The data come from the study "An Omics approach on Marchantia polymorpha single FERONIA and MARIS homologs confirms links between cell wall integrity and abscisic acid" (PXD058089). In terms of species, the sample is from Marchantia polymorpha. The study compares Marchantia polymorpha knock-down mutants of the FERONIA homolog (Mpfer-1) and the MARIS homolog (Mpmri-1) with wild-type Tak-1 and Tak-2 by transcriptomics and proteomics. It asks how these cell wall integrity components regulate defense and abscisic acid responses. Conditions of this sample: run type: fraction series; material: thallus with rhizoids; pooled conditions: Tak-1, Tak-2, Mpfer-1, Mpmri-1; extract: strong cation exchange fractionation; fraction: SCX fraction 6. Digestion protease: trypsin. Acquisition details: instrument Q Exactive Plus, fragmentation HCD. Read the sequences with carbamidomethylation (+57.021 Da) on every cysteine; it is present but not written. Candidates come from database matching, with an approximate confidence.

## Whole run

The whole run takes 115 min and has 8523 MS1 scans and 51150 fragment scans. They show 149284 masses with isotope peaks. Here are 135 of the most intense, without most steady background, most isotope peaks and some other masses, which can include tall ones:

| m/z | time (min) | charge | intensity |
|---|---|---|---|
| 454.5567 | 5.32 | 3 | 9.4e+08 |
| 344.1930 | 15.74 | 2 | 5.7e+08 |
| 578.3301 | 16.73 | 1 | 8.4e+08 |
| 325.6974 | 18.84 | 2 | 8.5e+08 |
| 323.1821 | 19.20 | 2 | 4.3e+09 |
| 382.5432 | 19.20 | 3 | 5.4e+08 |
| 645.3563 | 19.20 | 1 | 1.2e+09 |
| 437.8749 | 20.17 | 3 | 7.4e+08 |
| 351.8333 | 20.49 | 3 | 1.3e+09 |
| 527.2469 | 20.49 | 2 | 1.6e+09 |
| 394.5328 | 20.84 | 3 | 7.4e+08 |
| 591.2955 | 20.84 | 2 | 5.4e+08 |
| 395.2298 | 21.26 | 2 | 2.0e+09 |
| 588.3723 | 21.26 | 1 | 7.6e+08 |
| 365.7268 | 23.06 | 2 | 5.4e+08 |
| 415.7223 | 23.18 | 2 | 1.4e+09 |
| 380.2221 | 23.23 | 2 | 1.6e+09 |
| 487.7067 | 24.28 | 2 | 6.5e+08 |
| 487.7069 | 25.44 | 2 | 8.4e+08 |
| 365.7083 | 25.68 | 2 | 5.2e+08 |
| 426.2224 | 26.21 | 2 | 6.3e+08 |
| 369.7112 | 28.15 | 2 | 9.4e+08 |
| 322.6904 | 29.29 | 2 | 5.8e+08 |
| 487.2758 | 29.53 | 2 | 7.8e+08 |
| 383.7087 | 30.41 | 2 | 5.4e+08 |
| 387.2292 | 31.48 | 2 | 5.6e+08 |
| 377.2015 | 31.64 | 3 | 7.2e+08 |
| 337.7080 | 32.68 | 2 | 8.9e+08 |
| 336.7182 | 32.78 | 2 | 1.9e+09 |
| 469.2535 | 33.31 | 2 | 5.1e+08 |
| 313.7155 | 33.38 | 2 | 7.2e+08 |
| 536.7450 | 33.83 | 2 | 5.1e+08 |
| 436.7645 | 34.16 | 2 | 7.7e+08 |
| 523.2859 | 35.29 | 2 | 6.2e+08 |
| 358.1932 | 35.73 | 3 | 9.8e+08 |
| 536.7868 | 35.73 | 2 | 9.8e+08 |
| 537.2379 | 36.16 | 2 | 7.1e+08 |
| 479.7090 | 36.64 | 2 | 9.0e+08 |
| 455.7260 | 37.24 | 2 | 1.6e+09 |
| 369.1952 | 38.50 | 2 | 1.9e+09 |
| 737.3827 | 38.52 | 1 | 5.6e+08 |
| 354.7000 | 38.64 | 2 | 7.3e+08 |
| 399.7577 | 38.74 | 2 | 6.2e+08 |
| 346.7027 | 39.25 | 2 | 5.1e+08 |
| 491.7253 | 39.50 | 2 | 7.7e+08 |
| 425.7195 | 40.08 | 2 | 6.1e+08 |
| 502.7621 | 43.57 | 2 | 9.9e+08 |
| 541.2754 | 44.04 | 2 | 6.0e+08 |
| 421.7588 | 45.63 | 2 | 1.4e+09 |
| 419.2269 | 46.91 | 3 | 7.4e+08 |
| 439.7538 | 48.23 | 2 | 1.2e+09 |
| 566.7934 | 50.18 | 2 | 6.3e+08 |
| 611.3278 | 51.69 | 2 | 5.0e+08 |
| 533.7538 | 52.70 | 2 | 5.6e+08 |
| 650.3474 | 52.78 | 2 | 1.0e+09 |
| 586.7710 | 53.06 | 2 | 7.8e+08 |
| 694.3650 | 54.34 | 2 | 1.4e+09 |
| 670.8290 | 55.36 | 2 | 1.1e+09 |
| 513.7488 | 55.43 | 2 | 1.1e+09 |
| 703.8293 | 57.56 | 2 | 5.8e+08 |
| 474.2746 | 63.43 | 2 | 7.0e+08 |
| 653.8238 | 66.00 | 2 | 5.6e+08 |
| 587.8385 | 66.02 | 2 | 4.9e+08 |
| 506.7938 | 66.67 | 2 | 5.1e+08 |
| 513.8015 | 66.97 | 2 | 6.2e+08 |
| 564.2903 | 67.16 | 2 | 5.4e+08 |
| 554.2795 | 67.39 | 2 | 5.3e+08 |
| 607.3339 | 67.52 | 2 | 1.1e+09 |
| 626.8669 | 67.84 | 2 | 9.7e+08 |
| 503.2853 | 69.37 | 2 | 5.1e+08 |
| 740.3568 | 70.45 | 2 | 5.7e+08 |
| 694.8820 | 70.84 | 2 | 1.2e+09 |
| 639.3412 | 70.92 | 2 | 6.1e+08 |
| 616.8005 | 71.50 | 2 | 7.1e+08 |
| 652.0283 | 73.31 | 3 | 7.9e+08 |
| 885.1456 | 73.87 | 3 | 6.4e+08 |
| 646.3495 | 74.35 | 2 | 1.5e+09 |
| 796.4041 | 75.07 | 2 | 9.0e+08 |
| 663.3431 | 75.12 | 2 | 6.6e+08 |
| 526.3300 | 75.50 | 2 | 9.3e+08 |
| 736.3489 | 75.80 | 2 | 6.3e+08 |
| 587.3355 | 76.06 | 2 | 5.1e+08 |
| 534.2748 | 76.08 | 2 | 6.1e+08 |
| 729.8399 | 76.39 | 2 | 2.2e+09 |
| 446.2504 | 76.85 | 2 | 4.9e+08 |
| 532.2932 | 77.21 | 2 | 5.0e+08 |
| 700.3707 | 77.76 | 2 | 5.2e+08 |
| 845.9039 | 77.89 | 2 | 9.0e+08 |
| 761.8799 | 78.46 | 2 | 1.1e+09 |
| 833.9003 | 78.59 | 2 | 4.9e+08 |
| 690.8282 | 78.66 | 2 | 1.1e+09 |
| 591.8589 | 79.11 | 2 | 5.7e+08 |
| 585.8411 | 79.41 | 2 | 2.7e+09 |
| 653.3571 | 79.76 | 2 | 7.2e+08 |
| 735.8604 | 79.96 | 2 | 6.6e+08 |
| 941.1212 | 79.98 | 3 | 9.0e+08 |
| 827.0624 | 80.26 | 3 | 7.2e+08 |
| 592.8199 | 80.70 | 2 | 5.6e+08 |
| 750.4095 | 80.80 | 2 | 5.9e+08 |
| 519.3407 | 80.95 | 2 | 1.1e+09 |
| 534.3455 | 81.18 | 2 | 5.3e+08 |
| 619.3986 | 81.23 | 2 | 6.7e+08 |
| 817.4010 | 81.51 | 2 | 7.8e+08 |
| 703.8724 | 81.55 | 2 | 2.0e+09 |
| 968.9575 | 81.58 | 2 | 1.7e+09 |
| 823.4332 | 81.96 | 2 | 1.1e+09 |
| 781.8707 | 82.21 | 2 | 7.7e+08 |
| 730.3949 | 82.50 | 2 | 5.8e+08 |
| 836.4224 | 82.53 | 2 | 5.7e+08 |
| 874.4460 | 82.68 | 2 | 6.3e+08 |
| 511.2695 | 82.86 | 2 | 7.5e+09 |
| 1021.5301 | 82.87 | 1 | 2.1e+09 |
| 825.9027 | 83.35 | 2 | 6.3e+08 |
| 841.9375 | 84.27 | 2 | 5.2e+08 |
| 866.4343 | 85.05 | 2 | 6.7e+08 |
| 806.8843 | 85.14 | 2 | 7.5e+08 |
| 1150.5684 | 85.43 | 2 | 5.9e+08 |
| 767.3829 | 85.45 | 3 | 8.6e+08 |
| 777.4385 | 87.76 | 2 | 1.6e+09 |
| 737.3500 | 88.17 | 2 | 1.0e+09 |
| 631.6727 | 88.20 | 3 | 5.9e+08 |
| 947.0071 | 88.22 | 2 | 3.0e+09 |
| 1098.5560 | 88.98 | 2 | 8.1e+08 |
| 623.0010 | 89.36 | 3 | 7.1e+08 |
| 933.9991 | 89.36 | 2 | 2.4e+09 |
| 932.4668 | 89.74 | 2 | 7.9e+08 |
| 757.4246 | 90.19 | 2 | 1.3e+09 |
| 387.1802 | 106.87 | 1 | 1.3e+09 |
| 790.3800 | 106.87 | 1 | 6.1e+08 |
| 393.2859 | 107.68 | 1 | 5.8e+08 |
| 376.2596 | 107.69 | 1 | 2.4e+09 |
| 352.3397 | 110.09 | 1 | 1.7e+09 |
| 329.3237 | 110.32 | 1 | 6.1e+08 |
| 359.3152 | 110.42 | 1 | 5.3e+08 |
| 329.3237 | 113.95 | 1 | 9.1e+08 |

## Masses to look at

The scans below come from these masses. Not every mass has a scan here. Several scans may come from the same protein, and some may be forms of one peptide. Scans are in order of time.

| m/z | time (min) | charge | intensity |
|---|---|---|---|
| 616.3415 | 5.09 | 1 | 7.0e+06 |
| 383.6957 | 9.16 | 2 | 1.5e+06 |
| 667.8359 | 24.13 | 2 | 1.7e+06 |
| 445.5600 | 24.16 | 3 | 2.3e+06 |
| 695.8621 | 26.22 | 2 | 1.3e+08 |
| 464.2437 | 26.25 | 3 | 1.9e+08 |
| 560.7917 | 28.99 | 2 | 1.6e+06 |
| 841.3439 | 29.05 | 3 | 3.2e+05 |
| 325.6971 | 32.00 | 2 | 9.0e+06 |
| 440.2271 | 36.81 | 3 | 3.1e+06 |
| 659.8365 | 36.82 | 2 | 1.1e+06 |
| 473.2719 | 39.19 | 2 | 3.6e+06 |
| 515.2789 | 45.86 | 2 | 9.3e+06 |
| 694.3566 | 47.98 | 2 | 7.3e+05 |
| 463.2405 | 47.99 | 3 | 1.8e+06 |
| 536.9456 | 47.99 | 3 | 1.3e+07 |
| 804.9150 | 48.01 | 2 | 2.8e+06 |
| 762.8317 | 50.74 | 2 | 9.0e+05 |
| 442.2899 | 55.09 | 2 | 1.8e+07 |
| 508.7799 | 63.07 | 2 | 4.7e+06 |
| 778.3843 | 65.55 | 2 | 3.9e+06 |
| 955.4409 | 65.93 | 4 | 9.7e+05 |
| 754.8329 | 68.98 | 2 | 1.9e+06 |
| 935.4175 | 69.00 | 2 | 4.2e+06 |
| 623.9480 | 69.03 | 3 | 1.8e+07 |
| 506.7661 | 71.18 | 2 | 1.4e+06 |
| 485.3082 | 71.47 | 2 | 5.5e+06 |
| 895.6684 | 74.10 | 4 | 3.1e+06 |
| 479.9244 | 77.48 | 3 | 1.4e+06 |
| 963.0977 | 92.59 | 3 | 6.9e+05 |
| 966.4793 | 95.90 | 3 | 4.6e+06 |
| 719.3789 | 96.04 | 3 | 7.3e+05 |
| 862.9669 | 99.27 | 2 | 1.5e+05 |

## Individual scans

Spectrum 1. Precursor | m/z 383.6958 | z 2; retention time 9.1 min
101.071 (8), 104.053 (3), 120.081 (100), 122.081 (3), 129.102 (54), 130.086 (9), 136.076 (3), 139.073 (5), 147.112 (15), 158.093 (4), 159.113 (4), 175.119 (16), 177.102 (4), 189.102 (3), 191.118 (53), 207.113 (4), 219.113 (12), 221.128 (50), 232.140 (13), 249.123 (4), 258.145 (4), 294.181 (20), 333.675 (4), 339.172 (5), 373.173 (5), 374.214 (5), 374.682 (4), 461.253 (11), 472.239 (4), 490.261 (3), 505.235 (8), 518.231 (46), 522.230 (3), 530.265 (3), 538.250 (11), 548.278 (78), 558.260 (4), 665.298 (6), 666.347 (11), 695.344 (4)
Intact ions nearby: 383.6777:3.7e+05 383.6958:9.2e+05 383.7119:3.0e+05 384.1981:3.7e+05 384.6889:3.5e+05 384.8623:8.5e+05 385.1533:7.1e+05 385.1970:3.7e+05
Assignments: y1 +R (175.12), y3 +AQ (374.21), y5 +SS (548.28), y6 +F (695.34), b2 +AF (219.11), y1-17 (158.09), y5-18 (530.27), y6-18^2 (339.17), a2 (191.12), Imm-Q (101.07), Imm-F (120.08)
Sequences that fit:
#1 AFSSAQR | likely

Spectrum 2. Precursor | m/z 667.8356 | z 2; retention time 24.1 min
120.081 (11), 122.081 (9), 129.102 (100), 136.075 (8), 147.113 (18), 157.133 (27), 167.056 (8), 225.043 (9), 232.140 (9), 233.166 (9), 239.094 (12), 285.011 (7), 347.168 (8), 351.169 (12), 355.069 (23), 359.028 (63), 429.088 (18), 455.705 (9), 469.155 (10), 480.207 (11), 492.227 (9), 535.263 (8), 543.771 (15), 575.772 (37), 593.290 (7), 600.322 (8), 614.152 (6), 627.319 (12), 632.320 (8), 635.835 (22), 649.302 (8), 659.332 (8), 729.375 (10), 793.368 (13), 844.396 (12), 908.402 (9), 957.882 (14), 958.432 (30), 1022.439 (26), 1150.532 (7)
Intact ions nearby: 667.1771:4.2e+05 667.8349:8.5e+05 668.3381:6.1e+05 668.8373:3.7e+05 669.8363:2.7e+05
Assignments: y1 +K (147.11), y3 +GM[Oxidation] (351.17), y4 +E (480.21), y5 +L (593.29), y7 +AE (793.37), y8 +D (908.40), y9 +N (1022.44), y10 +K (1150.53), y10^2 (575.77), y11^2 +L (632.32), y1-18 (129.10), y7-64 (729.38), y8-64 (844.40), y10-64^2 (543.77), a2 (157.13), precursor-64^2 (635.84), precursor-17^2 (659.33)
Sequences that fit:
#1 ALKNDAELEGM[Oxidation]K | near certain

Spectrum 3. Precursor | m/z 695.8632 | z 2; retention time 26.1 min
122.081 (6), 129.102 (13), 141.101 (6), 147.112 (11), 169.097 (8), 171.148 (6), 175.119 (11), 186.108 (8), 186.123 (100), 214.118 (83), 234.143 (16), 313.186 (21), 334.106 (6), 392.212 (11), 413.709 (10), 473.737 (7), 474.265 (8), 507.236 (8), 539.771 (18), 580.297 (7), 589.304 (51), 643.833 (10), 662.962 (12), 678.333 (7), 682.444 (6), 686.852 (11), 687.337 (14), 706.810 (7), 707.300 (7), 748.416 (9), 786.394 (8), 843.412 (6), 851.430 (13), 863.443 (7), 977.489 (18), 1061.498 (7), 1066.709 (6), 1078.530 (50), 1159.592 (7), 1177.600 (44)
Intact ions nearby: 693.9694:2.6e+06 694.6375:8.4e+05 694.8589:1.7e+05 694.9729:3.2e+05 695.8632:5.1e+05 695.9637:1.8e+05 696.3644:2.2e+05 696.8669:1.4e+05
Assignments: y1 +K (147.11), y2 +S (234.14), y4 +GT (392.21), y5 +D (507.24), y7 +KL (748.42), y8 +D (863.44), y9 +N (977.49), y10 +T (1078.53), y10^2 (539.77), y11 +V (1177.60), y11^2 (589.30), b2 +NV (214.12), b3 +V (313.19), y1-18 (129.10), y10-17 (1061.50), y11-18 (1159.59), y11-18^2 (580.30), a2 (186.12), precursor-18^2 (686.85)
Sequences that fit:
#1 NVVTNDKLDGTSK | near certain

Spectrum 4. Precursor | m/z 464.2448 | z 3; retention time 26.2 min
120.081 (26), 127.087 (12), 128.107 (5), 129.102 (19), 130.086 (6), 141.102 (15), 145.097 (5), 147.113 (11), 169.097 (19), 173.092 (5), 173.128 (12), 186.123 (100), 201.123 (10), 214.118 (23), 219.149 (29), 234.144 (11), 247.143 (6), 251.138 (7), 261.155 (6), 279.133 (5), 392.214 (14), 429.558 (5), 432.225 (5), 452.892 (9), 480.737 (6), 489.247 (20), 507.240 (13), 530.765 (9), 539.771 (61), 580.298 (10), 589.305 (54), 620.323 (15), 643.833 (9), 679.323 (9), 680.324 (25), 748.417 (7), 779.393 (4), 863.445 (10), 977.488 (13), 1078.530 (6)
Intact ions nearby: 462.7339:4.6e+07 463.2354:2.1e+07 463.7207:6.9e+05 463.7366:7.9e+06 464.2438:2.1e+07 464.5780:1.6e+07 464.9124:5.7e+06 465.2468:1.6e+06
The same neutral mass as scan 3, at another charge and at about the same time. The peaks in common include that scan's y4, y5, y7, y8, y9, y10, y10^2 and y11^2.
Assignments: y1 +K (147.11), y2 +S (234.14), y4 +GT (392.21), y5 +D (507.24), y6 +L (620.32), y7 +K (748.42), y8 +D (863.45), y8^2 (432.23), y9 +N (977.49), y9^2 (489.25), y10 +T (1078.53), y10^2 (539.77), y11^2 +V (589.31), b2 +NV (214.12), y1-18 (129.10), y1-17 (130.09), y9-17^2 (480.74), y10-18^2 (530.77), y11-18^2 (580.30), a2 (186.12), int. VT-28 (173.13), int. VT (201.12)
Sequences that fit:
#1 NVVTNDKLDGTSK | near certain

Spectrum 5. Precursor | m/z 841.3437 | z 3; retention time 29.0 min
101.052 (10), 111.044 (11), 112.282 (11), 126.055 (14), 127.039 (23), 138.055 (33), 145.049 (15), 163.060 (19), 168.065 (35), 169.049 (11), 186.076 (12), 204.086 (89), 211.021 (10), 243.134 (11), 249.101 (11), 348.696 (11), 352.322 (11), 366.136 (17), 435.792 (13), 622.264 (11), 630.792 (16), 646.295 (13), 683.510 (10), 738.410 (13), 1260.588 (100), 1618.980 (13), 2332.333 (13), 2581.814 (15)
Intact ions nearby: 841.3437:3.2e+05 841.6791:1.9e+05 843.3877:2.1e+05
Assignments: -
Sequences that fit: no peptide assigned

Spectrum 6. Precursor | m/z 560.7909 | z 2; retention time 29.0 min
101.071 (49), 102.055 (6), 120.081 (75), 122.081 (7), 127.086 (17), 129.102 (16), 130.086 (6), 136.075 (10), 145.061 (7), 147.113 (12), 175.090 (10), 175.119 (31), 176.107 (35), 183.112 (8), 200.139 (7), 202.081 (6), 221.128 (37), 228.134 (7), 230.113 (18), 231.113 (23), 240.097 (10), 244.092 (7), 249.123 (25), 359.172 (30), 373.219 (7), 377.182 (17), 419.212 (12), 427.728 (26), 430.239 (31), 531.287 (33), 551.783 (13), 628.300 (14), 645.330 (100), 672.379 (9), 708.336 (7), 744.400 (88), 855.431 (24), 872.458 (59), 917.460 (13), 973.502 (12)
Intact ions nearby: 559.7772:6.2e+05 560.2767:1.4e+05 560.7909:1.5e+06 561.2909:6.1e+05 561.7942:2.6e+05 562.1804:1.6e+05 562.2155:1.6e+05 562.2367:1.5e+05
Assignments: y1 +R (175.12), y3 +PT (373.22), y4 +G (430.24), y5 +T (531.29), y6 +N (645.33), y7 +V (744.40), y8 +Q (872.46), y9 +T (973.50), b2 +FT (249.12), b3 +Q (377.18), y6-17 (628.30), y8-17 (855.43), y8-18^2 (427.73), b2-18 (231.11), b3-18 (359.17), a2 (221.13), precursor-18^2 (551.78), int. QV-28 (200.14), int. QV (228.13), int. TQ (230.11), Imm-Q (101.07), Imm-F (120.08)
Sequences that fit:
#1 FTQVNTGPTR | near certain

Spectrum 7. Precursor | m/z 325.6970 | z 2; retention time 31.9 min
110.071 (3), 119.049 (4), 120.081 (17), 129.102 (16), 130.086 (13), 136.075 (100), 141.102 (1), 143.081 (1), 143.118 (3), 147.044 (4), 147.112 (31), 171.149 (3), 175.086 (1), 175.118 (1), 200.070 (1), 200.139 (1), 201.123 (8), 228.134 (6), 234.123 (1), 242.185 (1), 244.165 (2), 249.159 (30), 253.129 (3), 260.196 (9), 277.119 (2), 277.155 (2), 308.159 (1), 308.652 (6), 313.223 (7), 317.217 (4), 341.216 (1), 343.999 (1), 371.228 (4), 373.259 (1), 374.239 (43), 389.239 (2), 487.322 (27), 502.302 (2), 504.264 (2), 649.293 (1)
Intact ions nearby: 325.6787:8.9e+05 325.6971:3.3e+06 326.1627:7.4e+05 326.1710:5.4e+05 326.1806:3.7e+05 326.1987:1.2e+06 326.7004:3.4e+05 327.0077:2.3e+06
Assignments: -
Sequences that fit: none found

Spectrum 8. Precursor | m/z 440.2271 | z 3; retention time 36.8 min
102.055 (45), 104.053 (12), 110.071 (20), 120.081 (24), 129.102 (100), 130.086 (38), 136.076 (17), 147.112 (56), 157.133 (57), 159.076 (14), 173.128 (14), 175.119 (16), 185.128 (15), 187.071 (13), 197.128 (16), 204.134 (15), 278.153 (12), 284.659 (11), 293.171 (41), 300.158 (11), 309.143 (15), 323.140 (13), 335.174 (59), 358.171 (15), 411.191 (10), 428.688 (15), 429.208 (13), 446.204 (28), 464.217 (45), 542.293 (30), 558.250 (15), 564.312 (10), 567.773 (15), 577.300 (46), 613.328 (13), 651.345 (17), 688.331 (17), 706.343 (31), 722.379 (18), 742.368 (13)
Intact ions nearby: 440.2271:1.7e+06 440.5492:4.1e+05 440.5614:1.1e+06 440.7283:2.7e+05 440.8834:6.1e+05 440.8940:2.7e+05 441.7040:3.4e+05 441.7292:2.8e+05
Relative to scan 2, the neutral mass is about 16.00 Da lighter. Shared peaks include that scan's y1. Moved by the same mass, divided by the ion's charge: that scan's y3 to 335.17, y4 to 464.22, y5 to 577.30, y10^2 to 567.77.
Assignments: y1 +K (147.11), y2 +M (278.15), y3 +G (335.17), y4 +E (464.22), y5 +L (577.30), y6 +E (706.34), y10^2 (567.77), b2 +AL (185.13), b5 +KND (542.29), b6 +A (613.33), b7 +E (742.37), y1-18 (129.10), y1-17 (130.09), y4-18 (446.20), y6-18 (688.33), a2 (157.13), int. DA-28 (159.08), int. DA (187.07), int. KND (358.17), int. KNDA (429.21), Imm-E (102.06), Imm-M (104.05)
Sequences that fit:
#1 ALKNDAELEGMK | near certain

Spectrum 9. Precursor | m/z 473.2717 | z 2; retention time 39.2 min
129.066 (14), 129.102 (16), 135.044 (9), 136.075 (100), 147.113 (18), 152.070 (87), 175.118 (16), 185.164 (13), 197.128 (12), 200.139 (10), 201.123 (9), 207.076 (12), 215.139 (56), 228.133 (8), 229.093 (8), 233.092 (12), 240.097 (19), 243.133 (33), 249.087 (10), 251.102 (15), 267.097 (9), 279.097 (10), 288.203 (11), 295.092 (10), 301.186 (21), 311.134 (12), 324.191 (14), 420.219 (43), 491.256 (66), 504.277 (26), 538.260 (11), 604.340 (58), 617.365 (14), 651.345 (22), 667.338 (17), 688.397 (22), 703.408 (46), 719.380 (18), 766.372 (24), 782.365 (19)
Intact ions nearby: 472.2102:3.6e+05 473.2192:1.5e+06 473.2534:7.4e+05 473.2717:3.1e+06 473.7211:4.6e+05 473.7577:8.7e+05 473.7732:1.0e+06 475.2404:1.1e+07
Assignments: y1 +R (175.12), y4 +GTS (420.22), y5 +A (491.26), y6 +L (604.34), y7 +V (703.41), b2 +EI (243.13), b3-18 (324.19), a2 (215.14)
Sequences that fit:
#1 EIVLAGTSR | near certain

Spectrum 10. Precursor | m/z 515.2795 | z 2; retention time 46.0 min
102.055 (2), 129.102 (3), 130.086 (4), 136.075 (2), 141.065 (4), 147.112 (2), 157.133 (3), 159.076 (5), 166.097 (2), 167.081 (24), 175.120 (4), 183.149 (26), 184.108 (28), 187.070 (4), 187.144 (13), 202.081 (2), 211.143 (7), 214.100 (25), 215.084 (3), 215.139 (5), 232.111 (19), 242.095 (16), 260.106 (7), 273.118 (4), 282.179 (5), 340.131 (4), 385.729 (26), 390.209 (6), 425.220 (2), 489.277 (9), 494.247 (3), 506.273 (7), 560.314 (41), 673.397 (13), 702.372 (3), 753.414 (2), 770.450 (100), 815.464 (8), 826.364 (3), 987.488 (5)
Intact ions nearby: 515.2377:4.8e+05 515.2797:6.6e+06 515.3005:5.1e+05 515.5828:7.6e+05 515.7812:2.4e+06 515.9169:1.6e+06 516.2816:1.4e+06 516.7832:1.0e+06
Assignments: y1 +R (175.12), y3 +NT (390.21), y4 +V (489.28), y5 +A (560.31), y6 +I (673.40), y7 +P (770.45), y7^2 (385.73), b2 +QM (260.11), b2-18 (242.10), b3-17 (340.13), a2 (232.11), precursor-18^2 (506.27), int. PI-28 (183.15), int. PI (211.14), int. PIA (282.18)
Sequences that fit:
#1 QMPIAVNTR | near certain

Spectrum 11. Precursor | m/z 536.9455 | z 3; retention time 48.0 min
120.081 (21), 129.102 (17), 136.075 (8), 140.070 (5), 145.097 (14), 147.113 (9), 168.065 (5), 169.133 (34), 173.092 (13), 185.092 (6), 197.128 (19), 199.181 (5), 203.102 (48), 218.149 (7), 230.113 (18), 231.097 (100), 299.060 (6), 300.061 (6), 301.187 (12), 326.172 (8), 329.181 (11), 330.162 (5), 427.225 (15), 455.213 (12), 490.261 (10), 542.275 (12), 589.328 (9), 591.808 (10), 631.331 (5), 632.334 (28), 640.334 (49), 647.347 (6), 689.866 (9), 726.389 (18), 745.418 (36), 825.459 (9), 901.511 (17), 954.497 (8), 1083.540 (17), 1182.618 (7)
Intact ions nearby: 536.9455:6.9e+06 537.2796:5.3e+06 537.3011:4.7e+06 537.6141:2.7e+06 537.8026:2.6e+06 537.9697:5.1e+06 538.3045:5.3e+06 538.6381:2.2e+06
Assignments: y1 +K (147.11), y2 +A (218.15), y5 +NGT (490.26), y6 +V (589.33), y7 +H (726.39), y8 +V (825.46), y9 +E (954.50), y10 +E (1083.54), y10^2 (542.28), y11 +V (1182.62), y11^2 (591.81), y12^2 +P (640.33), y12^3 (427.23), y13^2 +V (689.87), b2 +TE (231.10), b3 +V (330.16), y1-18 (129.10), y3-18 (301.19), y12-18^2 (631.33), a2 (203.10), int. TA-28 (145.10), int. VP-28 (169.13), int. TA (173.09), int. VP (197.13), int. GTA (230.11), int. EVP (326.17), int. PVEE (455.21)
Sequences that fit:
#1 TEVPVEEVHVNGTAK | near certain

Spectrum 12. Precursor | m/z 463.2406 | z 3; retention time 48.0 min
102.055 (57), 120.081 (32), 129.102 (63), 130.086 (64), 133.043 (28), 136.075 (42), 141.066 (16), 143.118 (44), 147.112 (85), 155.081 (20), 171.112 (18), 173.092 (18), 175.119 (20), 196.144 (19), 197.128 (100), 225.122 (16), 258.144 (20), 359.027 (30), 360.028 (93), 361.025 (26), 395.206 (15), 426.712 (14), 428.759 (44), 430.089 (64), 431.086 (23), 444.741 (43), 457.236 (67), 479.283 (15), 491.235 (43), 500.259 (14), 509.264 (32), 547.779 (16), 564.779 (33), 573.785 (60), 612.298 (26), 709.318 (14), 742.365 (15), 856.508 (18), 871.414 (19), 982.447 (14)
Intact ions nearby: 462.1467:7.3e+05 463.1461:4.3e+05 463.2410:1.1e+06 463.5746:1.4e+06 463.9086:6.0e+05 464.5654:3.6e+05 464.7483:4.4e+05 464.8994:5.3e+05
Assignments: y1 +K (147.11), y6^2 (395.21), y7^2 +V (444.74), y8^2 +E (509.26), y9^2 +E (573.79), y1-18 (129.10), y1-17 (130.09), y2-18 (258.14), y8-18^2 (500.26), y9-18^2 (564.78), b2-17 (225.12), b7-18^2 (426.71), b8-17 (982.45), b8-18^2 (491.24), b9-18^2 (547.78), b10-18^2 (612.30), precursor-18^3 (457.24), Imm-E (102.06)
Sequences that fit:
#1 QLEEVRDELEK | near certain

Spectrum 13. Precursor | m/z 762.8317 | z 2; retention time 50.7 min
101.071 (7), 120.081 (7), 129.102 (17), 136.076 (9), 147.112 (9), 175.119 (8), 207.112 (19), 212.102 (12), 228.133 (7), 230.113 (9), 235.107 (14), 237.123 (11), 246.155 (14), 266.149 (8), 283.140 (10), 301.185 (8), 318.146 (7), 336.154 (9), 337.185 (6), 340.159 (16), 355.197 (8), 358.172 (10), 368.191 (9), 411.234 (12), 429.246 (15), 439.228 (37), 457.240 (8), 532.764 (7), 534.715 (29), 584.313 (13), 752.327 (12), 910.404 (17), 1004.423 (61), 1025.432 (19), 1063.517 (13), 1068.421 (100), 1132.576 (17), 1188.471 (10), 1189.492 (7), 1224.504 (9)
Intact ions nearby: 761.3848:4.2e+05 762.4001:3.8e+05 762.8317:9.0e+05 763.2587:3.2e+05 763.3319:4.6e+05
Assignments: y1 +R (175.12), y8 (1068.42), y8^2 (534.72), y10 +GV (1224.50), b3 +AGT (230.11), b5 +AG (358.17), b6 +V (457.24), y8-64 (1004.42), b3-18 (212.10), b4-18 (283.14), b5-18 (340.16), b6-18 (439.23), a2 (101.07), a6 (429.25), int. AGV (228.13)
Sequences that fit:
#1 AGTAGVPSM[Oxidation]SEWCR | very likely
Apparently also in the isolation window: SFTYDGTGGYNDAR (2+, m/z 762.32): b2 (235.11), y2 (246.16), b3 (336.15), y7 (752.33), y9 (910.40), y10 (1025.43)

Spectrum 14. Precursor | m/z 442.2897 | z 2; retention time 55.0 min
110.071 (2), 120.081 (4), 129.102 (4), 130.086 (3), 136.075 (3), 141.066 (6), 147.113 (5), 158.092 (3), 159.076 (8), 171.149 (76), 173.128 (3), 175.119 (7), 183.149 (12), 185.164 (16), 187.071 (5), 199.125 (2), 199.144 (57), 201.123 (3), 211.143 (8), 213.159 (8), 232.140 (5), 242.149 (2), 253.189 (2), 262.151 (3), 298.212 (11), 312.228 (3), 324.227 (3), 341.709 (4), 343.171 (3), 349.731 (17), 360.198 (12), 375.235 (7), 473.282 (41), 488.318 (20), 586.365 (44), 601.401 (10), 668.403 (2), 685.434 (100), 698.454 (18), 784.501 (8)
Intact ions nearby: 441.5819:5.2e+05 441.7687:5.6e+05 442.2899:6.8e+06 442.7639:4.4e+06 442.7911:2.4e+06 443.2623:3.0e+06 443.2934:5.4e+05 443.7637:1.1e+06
Assignments: y1 +R (175.12), y2 +G (232.14), y3 +Q (360.20), y4 +L (473.28), y5 +L (586.37), y6 +V (685.43), y7 +V (784.50), b2 +VV (199.14), b3 +V (298.21), y1-17 (158.09), y3-17 (343.17), y6-17 (668.40), a2 (171.15), int. VL-28 (185.16), int. VL (213.16), int. LQ (242.15), int. VVL (312.23)
Sequences that fit:
#1 VVVLLQGR | near certain
Apparently also in the isolation window: GEPLLLSR (2+, m/z 442.76): b2 (187.07), y2 (262.15), y3 (375.24), y4 (488.32), y5 (601.40), y6 (698.45)

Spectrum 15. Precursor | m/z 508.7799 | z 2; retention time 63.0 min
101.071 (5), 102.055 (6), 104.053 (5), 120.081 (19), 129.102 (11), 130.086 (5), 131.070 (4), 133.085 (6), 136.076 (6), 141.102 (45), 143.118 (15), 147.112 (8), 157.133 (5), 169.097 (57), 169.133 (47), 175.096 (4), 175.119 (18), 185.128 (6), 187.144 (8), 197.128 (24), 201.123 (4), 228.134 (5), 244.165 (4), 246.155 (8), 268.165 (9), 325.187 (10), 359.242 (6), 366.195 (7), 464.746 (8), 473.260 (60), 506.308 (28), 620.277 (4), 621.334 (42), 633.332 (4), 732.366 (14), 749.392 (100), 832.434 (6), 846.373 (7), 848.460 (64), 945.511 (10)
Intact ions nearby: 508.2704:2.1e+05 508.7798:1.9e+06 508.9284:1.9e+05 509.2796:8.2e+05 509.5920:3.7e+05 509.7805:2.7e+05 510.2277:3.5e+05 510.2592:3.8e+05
Assignments: y1 +R (175.12), y2 +A (246.16), y3 +L (359.24), y4 +F (506.31), y5 +D (621.33), y6 +Q (749.39), y7 +V (848.46), y8 +P (945.51), y8^2 (473.26), b2 +AP (169.10), b3 +V (268.17), y6-17 (732.37), y6-18^2 (366.20), y8-17^2 (464.75), a2 (141.10), int. LA-28 (157.13), int. PV-28 (169.13), int. LA (185.13), int. PV (197.13), int. VQ (228.13), int. PVQ (325.19), Imm-Q (101.07), Imm-F (120.08)
Sequences that fit:
#1 APVQDFLAR | near certain

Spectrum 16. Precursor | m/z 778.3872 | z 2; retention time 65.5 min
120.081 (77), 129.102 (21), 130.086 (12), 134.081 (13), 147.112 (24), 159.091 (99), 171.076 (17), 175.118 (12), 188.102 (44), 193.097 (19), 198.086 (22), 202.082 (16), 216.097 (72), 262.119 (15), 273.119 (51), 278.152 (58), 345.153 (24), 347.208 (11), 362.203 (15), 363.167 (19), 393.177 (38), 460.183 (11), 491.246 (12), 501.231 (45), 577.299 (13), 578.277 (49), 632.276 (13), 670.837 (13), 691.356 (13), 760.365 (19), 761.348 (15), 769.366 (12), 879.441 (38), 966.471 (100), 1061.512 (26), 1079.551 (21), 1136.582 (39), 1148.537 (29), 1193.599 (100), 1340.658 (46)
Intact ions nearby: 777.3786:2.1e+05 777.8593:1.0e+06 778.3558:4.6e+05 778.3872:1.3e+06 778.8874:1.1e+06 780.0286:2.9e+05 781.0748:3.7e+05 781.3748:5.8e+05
Assignments: y1 +K (147.11), y3 +NT (362.20), y4 +E (491.25), y5 +S (578.28), y6 +I (691.36), y8 +TS (879.44), y9 +S (966.47), y10 +L (1079.55), y11 +G (1136.58), y12 +G (1193.60), y13 +F (1340.66), y13^2 (670.84), b2 +NT (216.10), b3 +F (363.17), y1-18 (129.10), y1-17 (130.09), b2-18 (198.09), b3-18 (345.15), b5-17 (460.18), b8-18 (760.37), b8-17 (761.35), a2 (188.10), int. FGG (262.12), Imm-F (120.08)
Sequences that fit:
#1 NTFGGLSTSISENTK | near certain

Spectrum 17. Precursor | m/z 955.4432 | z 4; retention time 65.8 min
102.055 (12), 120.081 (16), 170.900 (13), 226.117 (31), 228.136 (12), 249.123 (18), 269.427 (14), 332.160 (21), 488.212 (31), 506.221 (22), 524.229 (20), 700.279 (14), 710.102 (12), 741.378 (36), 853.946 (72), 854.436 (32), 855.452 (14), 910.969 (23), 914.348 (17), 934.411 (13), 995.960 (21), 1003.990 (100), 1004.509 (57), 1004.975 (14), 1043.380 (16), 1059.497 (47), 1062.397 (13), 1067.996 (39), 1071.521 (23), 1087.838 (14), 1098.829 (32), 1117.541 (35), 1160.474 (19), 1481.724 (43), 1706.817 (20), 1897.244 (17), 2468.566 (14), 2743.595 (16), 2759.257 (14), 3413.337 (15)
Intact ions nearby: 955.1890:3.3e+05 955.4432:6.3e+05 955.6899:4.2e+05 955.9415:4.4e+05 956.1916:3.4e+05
Assignments: y7 (855.45), y9 +SE (1071.52), y13 (1481.72), y13^2 (741.38), y15^2 +PQ (853.95), y16^2 +N (910.97), y18^2 +GE (1003.99), y19^2 +Q (1068.00), y20^2 +V (1117.54), y30^3 (1098.83), b2 +FT (249.12), b5 +TSS (524.23), y19-17^2 (1059.50), b3-18 (332.16), b5-18 (506.22), int. PQ (226.12), Imm-E (102.06), Imm-F (120.08)
Sequences that fit:
#1 FTTSSPPSSDESMTEVQGENPQPVVDSESDLHQKK with an M+1 precursor | toss-up

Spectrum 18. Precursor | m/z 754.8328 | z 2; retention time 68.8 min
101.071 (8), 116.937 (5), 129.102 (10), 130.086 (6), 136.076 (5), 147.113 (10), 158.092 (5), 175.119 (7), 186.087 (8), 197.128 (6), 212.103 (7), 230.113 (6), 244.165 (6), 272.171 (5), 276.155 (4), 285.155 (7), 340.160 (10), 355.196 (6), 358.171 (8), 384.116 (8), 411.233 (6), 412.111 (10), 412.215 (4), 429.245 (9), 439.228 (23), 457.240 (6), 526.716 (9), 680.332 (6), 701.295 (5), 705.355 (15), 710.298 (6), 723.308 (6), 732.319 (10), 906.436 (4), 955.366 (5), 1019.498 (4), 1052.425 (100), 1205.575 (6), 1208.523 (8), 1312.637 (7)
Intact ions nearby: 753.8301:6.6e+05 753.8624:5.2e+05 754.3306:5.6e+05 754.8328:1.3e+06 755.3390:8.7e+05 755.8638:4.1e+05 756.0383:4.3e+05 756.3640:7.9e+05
Compared with scan 13, this peptide measures about 16.00 Da lighter. Recurring here: scan 13's b3, b5, b6 and y1. Moved by the same mass, divided by the ion's charge: scan 13's y8 to 1052.43, y8^2 to 526.72, y10 to 1208.52.
Assignments: y1 +R (175.12), y7 (955.37), y8 +P (1052.43), y8^2 (526.72), y10 +GV (1208.52), b3 +AGT (230.11), b5 +AG (358.17), b6 +V (457.24), y1-17 (158.09), b3-18 (212.10), b5-18 (340.16), b6-18 (439.23), a2 (101.07), a6 (429.25), int. VP (197.13)
Sequences that fit:
#1 AGTAGVPSMSEWCR | very likely

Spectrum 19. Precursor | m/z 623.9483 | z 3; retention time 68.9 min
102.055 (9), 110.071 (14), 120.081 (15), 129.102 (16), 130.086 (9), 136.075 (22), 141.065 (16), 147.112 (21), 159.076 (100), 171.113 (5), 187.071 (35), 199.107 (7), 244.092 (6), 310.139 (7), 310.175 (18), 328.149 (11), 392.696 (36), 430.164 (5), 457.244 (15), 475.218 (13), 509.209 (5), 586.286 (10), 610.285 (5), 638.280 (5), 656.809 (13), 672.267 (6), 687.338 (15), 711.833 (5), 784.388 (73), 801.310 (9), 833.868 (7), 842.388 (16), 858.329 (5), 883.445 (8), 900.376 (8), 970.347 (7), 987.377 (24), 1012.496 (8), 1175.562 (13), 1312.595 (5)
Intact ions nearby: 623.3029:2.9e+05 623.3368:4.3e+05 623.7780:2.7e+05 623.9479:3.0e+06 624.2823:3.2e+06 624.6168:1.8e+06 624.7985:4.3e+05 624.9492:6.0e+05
Assignments: y1 +K (147.11), y2 +Y (310.18), y3 +F (457.24), y4 +E (586.29), y5 +T (687.34), y6 +P (784.39), y6^2 (392.70), y7 +V (883.45), y8 +E (1012.50), y9 +Y (1175.56), y10 +H (1312.60), y10^2 (656.81), y13^2 +NEQ (842.39), b2 +DA (187.07), b4 +NE (430.16), b7 +QHY (858.33), b8 +E (987.38), y1-18 (129.10), y1-17 (130.09), y11-18^2 (711.83), y13-17^2 (833.87), b8-17 (970.35), a2 (159.08), int. PT-28 (171.11), int. PT (199.11), int. NE (244.09), int. PTE-18 (310.14), int. PTE (328.15), int. PTEF (475.22), int. NEQH (509.21), int. PTEFY (638.28), Imm-E (102.06), Imm-H (110.07), Imm-F (120.08), Imm-Y (136.08)
Sequences that fit:
#1 DANEQHYEVPTEFYK | near certain

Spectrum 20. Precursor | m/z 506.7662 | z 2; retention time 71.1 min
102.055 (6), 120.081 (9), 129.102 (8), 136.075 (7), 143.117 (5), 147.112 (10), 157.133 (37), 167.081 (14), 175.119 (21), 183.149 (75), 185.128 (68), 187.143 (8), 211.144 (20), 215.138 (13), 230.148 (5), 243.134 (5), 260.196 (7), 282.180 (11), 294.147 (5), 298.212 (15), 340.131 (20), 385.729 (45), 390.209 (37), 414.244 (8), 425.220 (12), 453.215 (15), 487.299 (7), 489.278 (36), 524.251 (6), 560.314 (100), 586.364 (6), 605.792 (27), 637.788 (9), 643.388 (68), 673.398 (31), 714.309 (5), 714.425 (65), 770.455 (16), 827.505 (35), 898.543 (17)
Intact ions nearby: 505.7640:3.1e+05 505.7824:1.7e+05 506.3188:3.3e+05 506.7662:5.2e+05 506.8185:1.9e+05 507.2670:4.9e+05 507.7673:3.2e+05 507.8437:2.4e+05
Relative to scan 10, the neutral mass is about 17.03 Da lighter. Shared peaks include scan 10's y1, y3, y4, y5, y6, y7 and y7^2.
Assignments: y1 +R (175.12), y3 +NT (390.21), y4 +V (489.28), y5 +A (560.31), y6 +I (673.40), y7 +P (770.46), y7^2 (385.73), b3 +[Gln->pyro-Glu]-QMP (340.13), b4 +I (453.22), b5 +A (524.25), a4 (425.22), int. PIA (282.18)
Sequences that fit:
#1 [Gln->pyro-Glu]-QMPIAVNTR | near certain

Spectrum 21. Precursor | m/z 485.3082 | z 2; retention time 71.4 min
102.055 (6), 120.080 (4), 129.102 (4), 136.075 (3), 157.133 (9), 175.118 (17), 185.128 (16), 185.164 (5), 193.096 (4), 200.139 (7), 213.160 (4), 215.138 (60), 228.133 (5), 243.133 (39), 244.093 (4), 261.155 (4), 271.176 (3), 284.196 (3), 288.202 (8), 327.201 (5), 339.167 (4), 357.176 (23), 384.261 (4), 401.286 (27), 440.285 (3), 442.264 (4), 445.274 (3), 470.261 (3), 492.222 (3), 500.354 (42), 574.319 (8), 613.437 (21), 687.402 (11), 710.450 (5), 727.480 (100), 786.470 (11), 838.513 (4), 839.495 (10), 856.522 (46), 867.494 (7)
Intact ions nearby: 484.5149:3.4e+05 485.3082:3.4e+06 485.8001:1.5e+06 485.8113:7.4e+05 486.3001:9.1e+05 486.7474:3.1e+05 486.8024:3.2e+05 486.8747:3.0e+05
Assignments: y1 +R (175.12), y2 +I (288.20), y3 +I (401.29), y4 +V (500.35), y5 +L (613.44), y6 +N (727.48), y7 +E (856.52), b2 +IE (243.13), b3 +N (357.18), b4 +L (470.26), y2-17 (271.18), y3-17 (384.26), y6-17 (710.45), y7-18 (838.51), y7-17 (839.50), b3-18 (339.17), a2 (215.14), a4 (442.26), int. LV-28 (185.16), int. NL-28 (200.14), int. LV (213.16), int. NL (228.13), int. EN (244.09), int. NLV (327.20), int. NLVI (440.29), Imm-E (102.06)
Sequences that fit:
#1 IENLVIIR | near certain

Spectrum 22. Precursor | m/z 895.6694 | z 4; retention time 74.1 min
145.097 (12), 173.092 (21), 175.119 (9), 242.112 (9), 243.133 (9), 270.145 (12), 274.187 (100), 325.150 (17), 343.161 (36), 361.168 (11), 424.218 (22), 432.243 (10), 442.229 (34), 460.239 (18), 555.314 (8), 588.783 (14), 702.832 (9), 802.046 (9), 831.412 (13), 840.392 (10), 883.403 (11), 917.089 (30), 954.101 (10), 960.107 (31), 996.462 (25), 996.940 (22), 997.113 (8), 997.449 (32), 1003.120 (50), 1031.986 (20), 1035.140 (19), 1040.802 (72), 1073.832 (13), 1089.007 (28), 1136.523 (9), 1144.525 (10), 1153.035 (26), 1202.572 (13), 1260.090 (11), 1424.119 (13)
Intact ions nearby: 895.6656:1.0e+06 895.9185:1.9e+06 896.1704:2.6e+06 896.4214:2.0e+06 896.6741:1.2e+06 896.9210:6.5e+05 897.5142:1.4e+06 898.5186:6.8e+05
Assignments: y1 +R (175.12), y2 +V (274.19), y10^2 (588.78), y12^2 +VE (702.83), y18^2 (996.46), y19^2 +A (1031.99), y20^2 +N (1089.01), y21^2 +Q (1153.04), y22^3 +V (802.05), y23^2 +D (1260.09), y23^3 (840.39), y24^3 +E (883.40), y25^3 +T (917.09), y26^3 +E (960.11), y27^3 +E (1003.12), y28^3 +L (1040.80), y29^3 +V (1073.83), y31^3 +ST (1136.52), b2 +AT (173.09), b4 +ST (361.17), b5 +V (460.24), b8 +LEE (831.41), y21-17^2 (1144.53), b3-18 (242.11), b4-18 (343.16), b5-18 (442.23), b6-18 (555.31), a2 (145.10), a5 (432.24), int. LE (243.13)
Sequences that fit:
#1 ATSTVLEETEDVQNAASGDKEVEIRDDNSSDVR | near certain

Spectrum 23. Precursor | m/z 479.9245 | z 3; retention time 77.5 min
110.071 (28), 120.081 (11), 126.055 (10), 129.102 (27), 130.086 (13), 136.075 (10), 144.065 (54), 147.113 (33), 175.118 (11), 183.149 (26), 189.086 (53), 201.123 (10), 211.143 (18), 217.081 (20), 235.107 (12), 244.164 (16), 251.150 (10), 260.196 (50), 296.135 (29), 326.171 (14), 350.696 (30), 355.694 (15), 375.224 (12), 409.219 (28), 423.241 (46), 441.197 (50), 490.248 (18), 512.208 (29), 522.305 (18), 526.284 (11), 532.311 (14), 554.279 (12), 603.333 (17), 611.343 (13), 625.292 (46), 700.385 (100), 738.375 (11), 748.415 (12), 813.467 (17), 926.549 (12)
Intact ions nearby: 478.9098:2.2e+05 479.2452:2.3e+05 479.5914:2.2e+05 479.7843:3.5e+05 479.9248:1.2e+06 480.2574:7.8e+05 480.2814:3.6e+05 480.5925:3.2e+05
Assignments: y1 +K (147.11), y2 +L (260.20), y3 +D (375.22), y4 +D (490.25), y5 +L (603.33), y6 +P (700.39), y6^2 (350.70), y7 +I (813.47), y8 +L (926.55), y9^2 +H (532.31), y11^2 +SA (611.34), b2 +DT (217.08), b5 +SAH (512.21), b6 +L (625.29), b7 +I (738.38), y1-18 (129.10), y1-17 (130.09), a2 (189.09), int. IP-28 (183.15), int. IP (211.14), int. HL (251.15), int. SAH (296.14), int. PLD (326.17), int. SAHL (409.22), int. PLDD (441.20), int. PLDDL (554.28), Imm-H (110.07)
Sequences that fit:
#1 DTSAHLIPLDDLK | near certain

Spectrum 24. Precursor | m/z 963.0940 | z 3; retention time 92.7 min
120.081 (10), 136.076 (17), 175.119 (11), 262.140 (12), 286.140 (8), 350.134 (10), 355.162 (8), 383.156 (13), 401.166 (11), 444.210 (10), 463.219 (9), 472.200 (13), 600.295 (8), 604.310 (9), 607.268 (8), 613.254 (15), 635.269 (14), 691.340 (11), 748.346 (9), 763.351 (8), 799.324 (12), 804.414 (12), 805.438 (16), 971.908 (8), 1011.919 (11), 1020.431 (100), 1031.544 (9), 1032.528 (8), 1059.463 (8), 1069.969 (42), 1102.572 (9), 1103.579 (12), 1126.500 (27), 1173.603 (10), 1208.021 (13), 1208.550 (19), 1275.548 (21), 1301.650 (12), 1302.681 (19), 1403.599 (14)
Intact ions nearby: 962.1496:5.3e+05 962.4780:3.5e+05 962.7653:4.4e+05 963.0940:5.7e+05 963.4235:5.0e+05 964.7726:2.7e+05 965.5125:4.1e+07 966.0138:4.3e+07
Assignments: y1 +R (175.12), y4 +CFM (613.25), y6 +AD (799.32), y8 +FI (1059.46), y10 +SE (1275.55), y11 +Q (1403.60), y16^2 (971.91), y17^2 +P (1020.43), y18^2 +V (1069.97), y19^2 +I (1126.50), y20^2 +Y (1208.02), b3 +N[Deamidated]GI (286.14), b4 +D (401.17), b5 +A (472.20), b6 +Y (635.27), b7 +I (748.35), y17-17^2 (1011.92), b4-18 (383.16), a5 (444.21), a6 (607.27), int. DAY (350.13), int. IDAY (463.22), Imm-F (120.08), Imm-Y (136.08)
Sequences that fit:
#1 N[Deamidated]GIDAYIVPSEDAHQSEFIADCFMR with an M+1 precursor | very likely

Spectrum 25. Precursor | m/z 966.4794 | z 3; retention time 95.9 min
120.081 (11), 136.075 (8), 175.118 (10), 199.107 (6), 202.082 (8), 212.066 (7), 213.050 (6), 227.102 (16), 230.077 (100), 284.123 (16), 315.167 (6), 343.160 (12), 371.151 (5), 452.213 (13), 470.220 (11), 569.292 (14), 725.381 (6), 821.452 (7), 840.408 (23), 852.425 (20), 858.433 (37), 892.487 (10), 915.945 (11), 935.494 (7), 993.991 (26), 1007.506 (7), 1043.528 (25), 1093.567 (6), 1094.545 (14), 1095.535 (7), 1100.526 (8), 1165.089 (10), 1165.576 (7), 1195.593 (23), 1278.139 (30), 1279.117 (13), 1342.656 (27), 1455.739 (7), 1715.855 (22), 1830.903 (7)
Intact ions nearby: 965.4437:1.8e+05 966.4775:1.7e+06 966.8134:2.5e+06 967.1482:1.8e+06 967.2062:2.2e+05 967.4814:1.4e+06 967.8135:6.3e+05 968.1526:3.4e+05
Assignments: y1 +R (175.12), y6 (821.45), y7 +A (892.49), y8 +D (1007.51), y9 +S (1094.55), y10 +T (1195.59), y11 +F (1342.66), y12 +L (1455.74), y14 +PY (1715.86), y14^2 (858.43), y15 +D (1830.90), y15^2 (915.95), y17^2 +GV (993.99), y18^2 +V (1043.53), y21^2 +GSV (1165.09), y23^2 +PE (1278.14), y23^3 (852.43), b2 +DN (230.08), b3 +L (343.16), b2-18 (212.07), b2-17 (213.05), a2 (202.08), a3 (315.17), int. PE-28 (199.11), int. PE (227.10), int. PEG (284.12), int. PEGSV (470.22), int. PEGSVV (569.29), Imm-F (120.08), Imm-Y (136.08)
Sequences that fit:
#1 DNLPEGSVVGVDPYLFTSDAFEELKR | near certain

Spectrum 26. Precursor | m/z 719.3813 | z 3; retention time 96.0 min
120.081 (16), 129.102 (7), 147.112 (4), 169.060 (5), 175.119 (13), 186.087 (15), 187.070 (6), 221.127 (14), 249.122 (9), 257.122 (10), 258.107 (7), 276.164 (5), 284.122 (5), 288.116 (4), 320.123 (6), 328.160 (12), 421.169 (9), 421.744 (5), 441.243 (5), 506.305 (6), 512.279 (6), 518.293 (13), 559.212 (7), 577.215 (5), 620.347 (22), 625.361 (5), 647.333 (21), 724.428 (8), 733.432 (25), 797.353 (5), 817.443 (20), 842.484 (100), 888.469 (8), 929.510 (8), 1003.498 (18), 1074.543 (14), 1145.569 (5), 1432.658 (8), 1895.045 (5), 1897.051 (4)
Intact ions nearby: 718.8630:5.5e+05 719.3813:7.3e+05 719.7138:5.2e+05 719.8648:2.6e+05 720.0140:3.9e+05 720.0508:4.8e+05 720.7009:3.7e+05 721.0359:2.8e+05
Assignments: y1 +R (175.12), y2 +T (276.16), y4 +EI (518.29), y5 +E (647.33), y7 +VA (817.44), y8 +A (888.47), y9 +D (1003.50), y10 +A (1074.54), y11 +A (1145.57), y14 +TGE (1432.66), b2 +GQ (186.09), b3 +A (257.12), b4 +A (328.16), b5 +I (441.24), b6 +A (512.28), b7 +L (625.36), b8 +V (724.43), b2-17 (169.06), int. GEA (258.11), int. TGE (288.12)
Sequences that fit:
#1 GQAAIALVTGEAADAVAEEITR | near certain

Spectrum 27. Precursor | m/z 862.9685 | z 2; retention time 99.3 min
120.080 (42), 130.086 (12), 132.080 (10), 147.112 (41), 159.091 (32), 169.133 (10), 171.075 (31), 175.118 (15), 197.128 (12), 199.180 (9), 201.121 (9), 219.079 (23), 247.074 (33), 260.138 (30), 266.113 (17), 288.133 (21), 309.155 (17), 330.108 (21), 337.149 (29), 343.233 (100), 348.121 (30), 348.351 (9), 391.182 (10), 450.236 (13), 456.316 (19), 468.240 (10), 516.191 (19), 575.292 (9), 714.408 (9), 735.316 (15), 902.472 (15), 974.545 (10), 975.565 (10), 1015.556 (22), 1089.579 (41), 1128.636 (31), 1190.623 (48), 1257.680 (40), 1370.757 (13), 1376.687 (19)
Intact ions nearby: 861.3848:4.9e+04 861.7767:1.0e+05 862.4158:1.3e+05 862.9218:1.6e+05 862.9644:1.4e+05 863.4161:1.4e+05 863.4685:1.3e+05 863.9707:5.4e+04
Assignments: y1 +K (147.11), y3 +DE (391.18), y5 +LA (575.29), y8 +DVI (902.47), y9 +L (1015.56), y10 +L (1128.64), y11 +E (1257.68), y12 +L (1370.76), b5 (468.24), y1-17 (130.09), b3-18 (266.11), b4-18 (337.15)
Sequences that fit:
#1 EGPALELLDVILADEK | very likely

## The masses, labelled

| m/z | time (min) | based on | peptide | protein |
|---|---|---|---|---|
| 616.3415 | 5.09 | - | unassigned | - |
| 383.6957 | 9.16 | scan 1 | AFSSAQR (uncertain) | SLH domain-containing protein (A0A176WDL6), if the peptide is right |
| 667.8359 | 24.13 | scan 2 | ALKNDAELEGM[Oxidation]K | Xaa-Pro aminopeptidase P (A0A176VE79) |
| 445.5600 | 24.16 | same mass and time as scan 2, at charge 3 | ALKNDAELEGM[Oxidation]K | Xaa-Pro aminopeptidase P (A0A176VE79) |
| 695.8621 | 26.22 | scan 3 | NVVTNDKLDGTSK | 60S ribosomal protein L27 (A0A176WHH2) |
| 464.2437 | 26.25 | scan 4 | NVVTNDKLDGTSK | 60S ribosomal protein L27 (A0A176WHH2) |
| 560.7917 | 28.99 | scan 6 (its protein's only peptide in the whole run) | FTQVNTGPTR | histidine kinase (A0AAF6B8N5) (rests on one peptide) |
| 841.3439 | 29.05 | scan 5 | unassigned | - |
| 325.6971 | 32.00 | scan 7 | unassigned | - |
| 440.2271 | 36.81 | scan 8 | ALKNDAELEGMK | Xaa-Pro aminopeptidase P (A0A176VE79) |
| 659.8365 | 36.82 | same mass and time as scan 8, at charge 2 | ALKNDAELEGMK | Xaa-Pro aminopeptidase P (A0A176VE79) |
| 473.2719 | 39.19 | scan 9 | EIVLAGTSR | Uncharacterized protein (A0A176VZX2) |
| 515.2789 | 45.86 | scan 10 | QMPIAVNTR | (S)-coclaurine N-methyltransferase (A0A176WPY3) |
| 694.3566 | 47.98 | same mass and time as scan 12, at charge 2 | QLEEVRDELEK | SLH domain-containing protein (A0A176WDL6) |
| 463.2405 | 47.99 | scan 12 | QLEEVRDELEK | SLH domain-containing protein (A0A176WDL6) |
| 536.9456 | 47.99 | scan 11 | TEVPVEEVHVNGTAK | Caffeoyl-CoA O-methyltransferase (A0A176W836) |
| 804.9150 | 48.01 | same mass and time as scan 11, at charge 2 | TEVPVEEVHVNGTAK | Caffeoyl-CoA O-methyltransferase (A0A176W836) |
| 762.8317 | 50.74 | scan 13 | AGTAGVPSM[Oxidation]SEWCR | Xaa-Pro aminopeptidase P (A0A176VE79) |
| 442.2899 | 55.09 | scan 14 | VVVLLQGR | 60S ribosomal protein L27 (A0A176WHH2) |
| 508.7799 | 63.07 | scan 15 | APVQDFLAR | SLH domain-containing protein (A0A176WDL6) |
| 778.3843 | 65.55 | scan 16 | NTFGGLSTSISENTK | SLH domain-containing protein (A0A176WDL6) |
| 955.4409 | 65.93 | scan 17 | FTTSSPPSSDESMTEVQGENPQPVVDSESDLHQKK with an M+1 precursor (uncertain) | SLH domain-containing protein (A0A176WDL6), if the peptide is right |
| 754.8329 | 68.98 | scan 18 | AGTAGVPSMSEWCR | Xaa-Pro aminopeptidase P (A0A176VE79) |
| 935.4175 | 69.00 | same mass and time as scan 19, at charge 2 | DANEQHYEVPTEFYK | (S)-coclaurine N-methyltransferase (A0A176WPY3) |
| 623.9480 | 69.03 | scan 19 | DANEQHYEVPTEFYK | (S)-coclaurine N-methyltransferase (A0A176WPY3) |
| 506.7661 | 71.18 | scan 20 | [Gln->pyro-Glu]-QMPIAVNTR | (S)-coclaurine N-methyltransferase (A0A176WPY3) |
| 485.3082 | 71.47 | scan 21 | IENLVIIR | Xaa-Pro aminopeptidase P (A0A176VE79) |
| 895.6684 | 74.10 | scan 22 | ATSTVLEETEDVQNAASGDKEVEIRDDNSSDVR | SLH domain-containing protein (A0A176WDL6) |
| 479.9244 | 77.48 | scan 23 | DTSAHLIPLDDLK | Uncharacterized protein (A0A176VZX2) |
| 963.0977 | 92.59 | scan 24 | N[Deamidated]GIDAYIVPSEDAHQSEFIADCFMR with an M+1 precursor | Xaa-Pro aminopeptidase P (A0A176VE79) |
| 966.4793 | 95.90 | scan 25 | DNLPEGSVVGVDPYLFTSDAFEELKR | Xaa-Pro aminopeptidase P (A0A176VE79) |
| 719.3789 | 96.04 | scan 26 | GQAAIALVTGEAADAVAEEITR | SLH domain-containing protein (A0A176WDL6) |
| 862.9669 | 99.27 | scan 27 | EGPALELLDVILADEK | Caffeoyl-CoA O-methyltransferase (A0A176W836) |

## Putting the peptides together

- Scans 2, 8, 13, 18, 21, 24 and 25: 5 peptides of Xaa-Pro aminopeptidase P (AXG93_2062s1410, A0A176VE79). These scans cover residues 195-219, 265-304, 505-516 and 723-730 of its 820 residues.
- Scans 3, 4 and 14: 2 peptides of 60S ribosomal protein L27 (AXG93_2278s1100, A0A176WHH2). These scans cover residues 10-17 and 93-105 of its 135 residues.
- Scans 9 and 23: 2 peptides of Uncharacterized protein (AXG93_4324s1310, A0A176VZX2). These scans cover residues 410-418 and 490-502 of its 591 residues.
- Scans 10, 19 and 20: 2 peptides of (S)-coclaurine N-methyltransferase (AXG93_4461s1590, A0A176WPY3). These scans cover residues 66-89 of its 355 residues.
- Scans 11 and 27: 2 peptides of Caffeoyl-CoA O-methyltransferase (AXG93_3114s1110, A0A176W836). These scans cover residues 8-22 and 179-194 of its 291 residues.
- Scans 12, 15, 16, 22 and 26: 5 peptides of SLH domain-containing protein (AXG93_942s1050, A0A176WDL6). These scans cover residues 242-274, 665-686, 732-742, 891-899 and 964-978 of its 997 residues. Scans 1 and 17 may belong here too.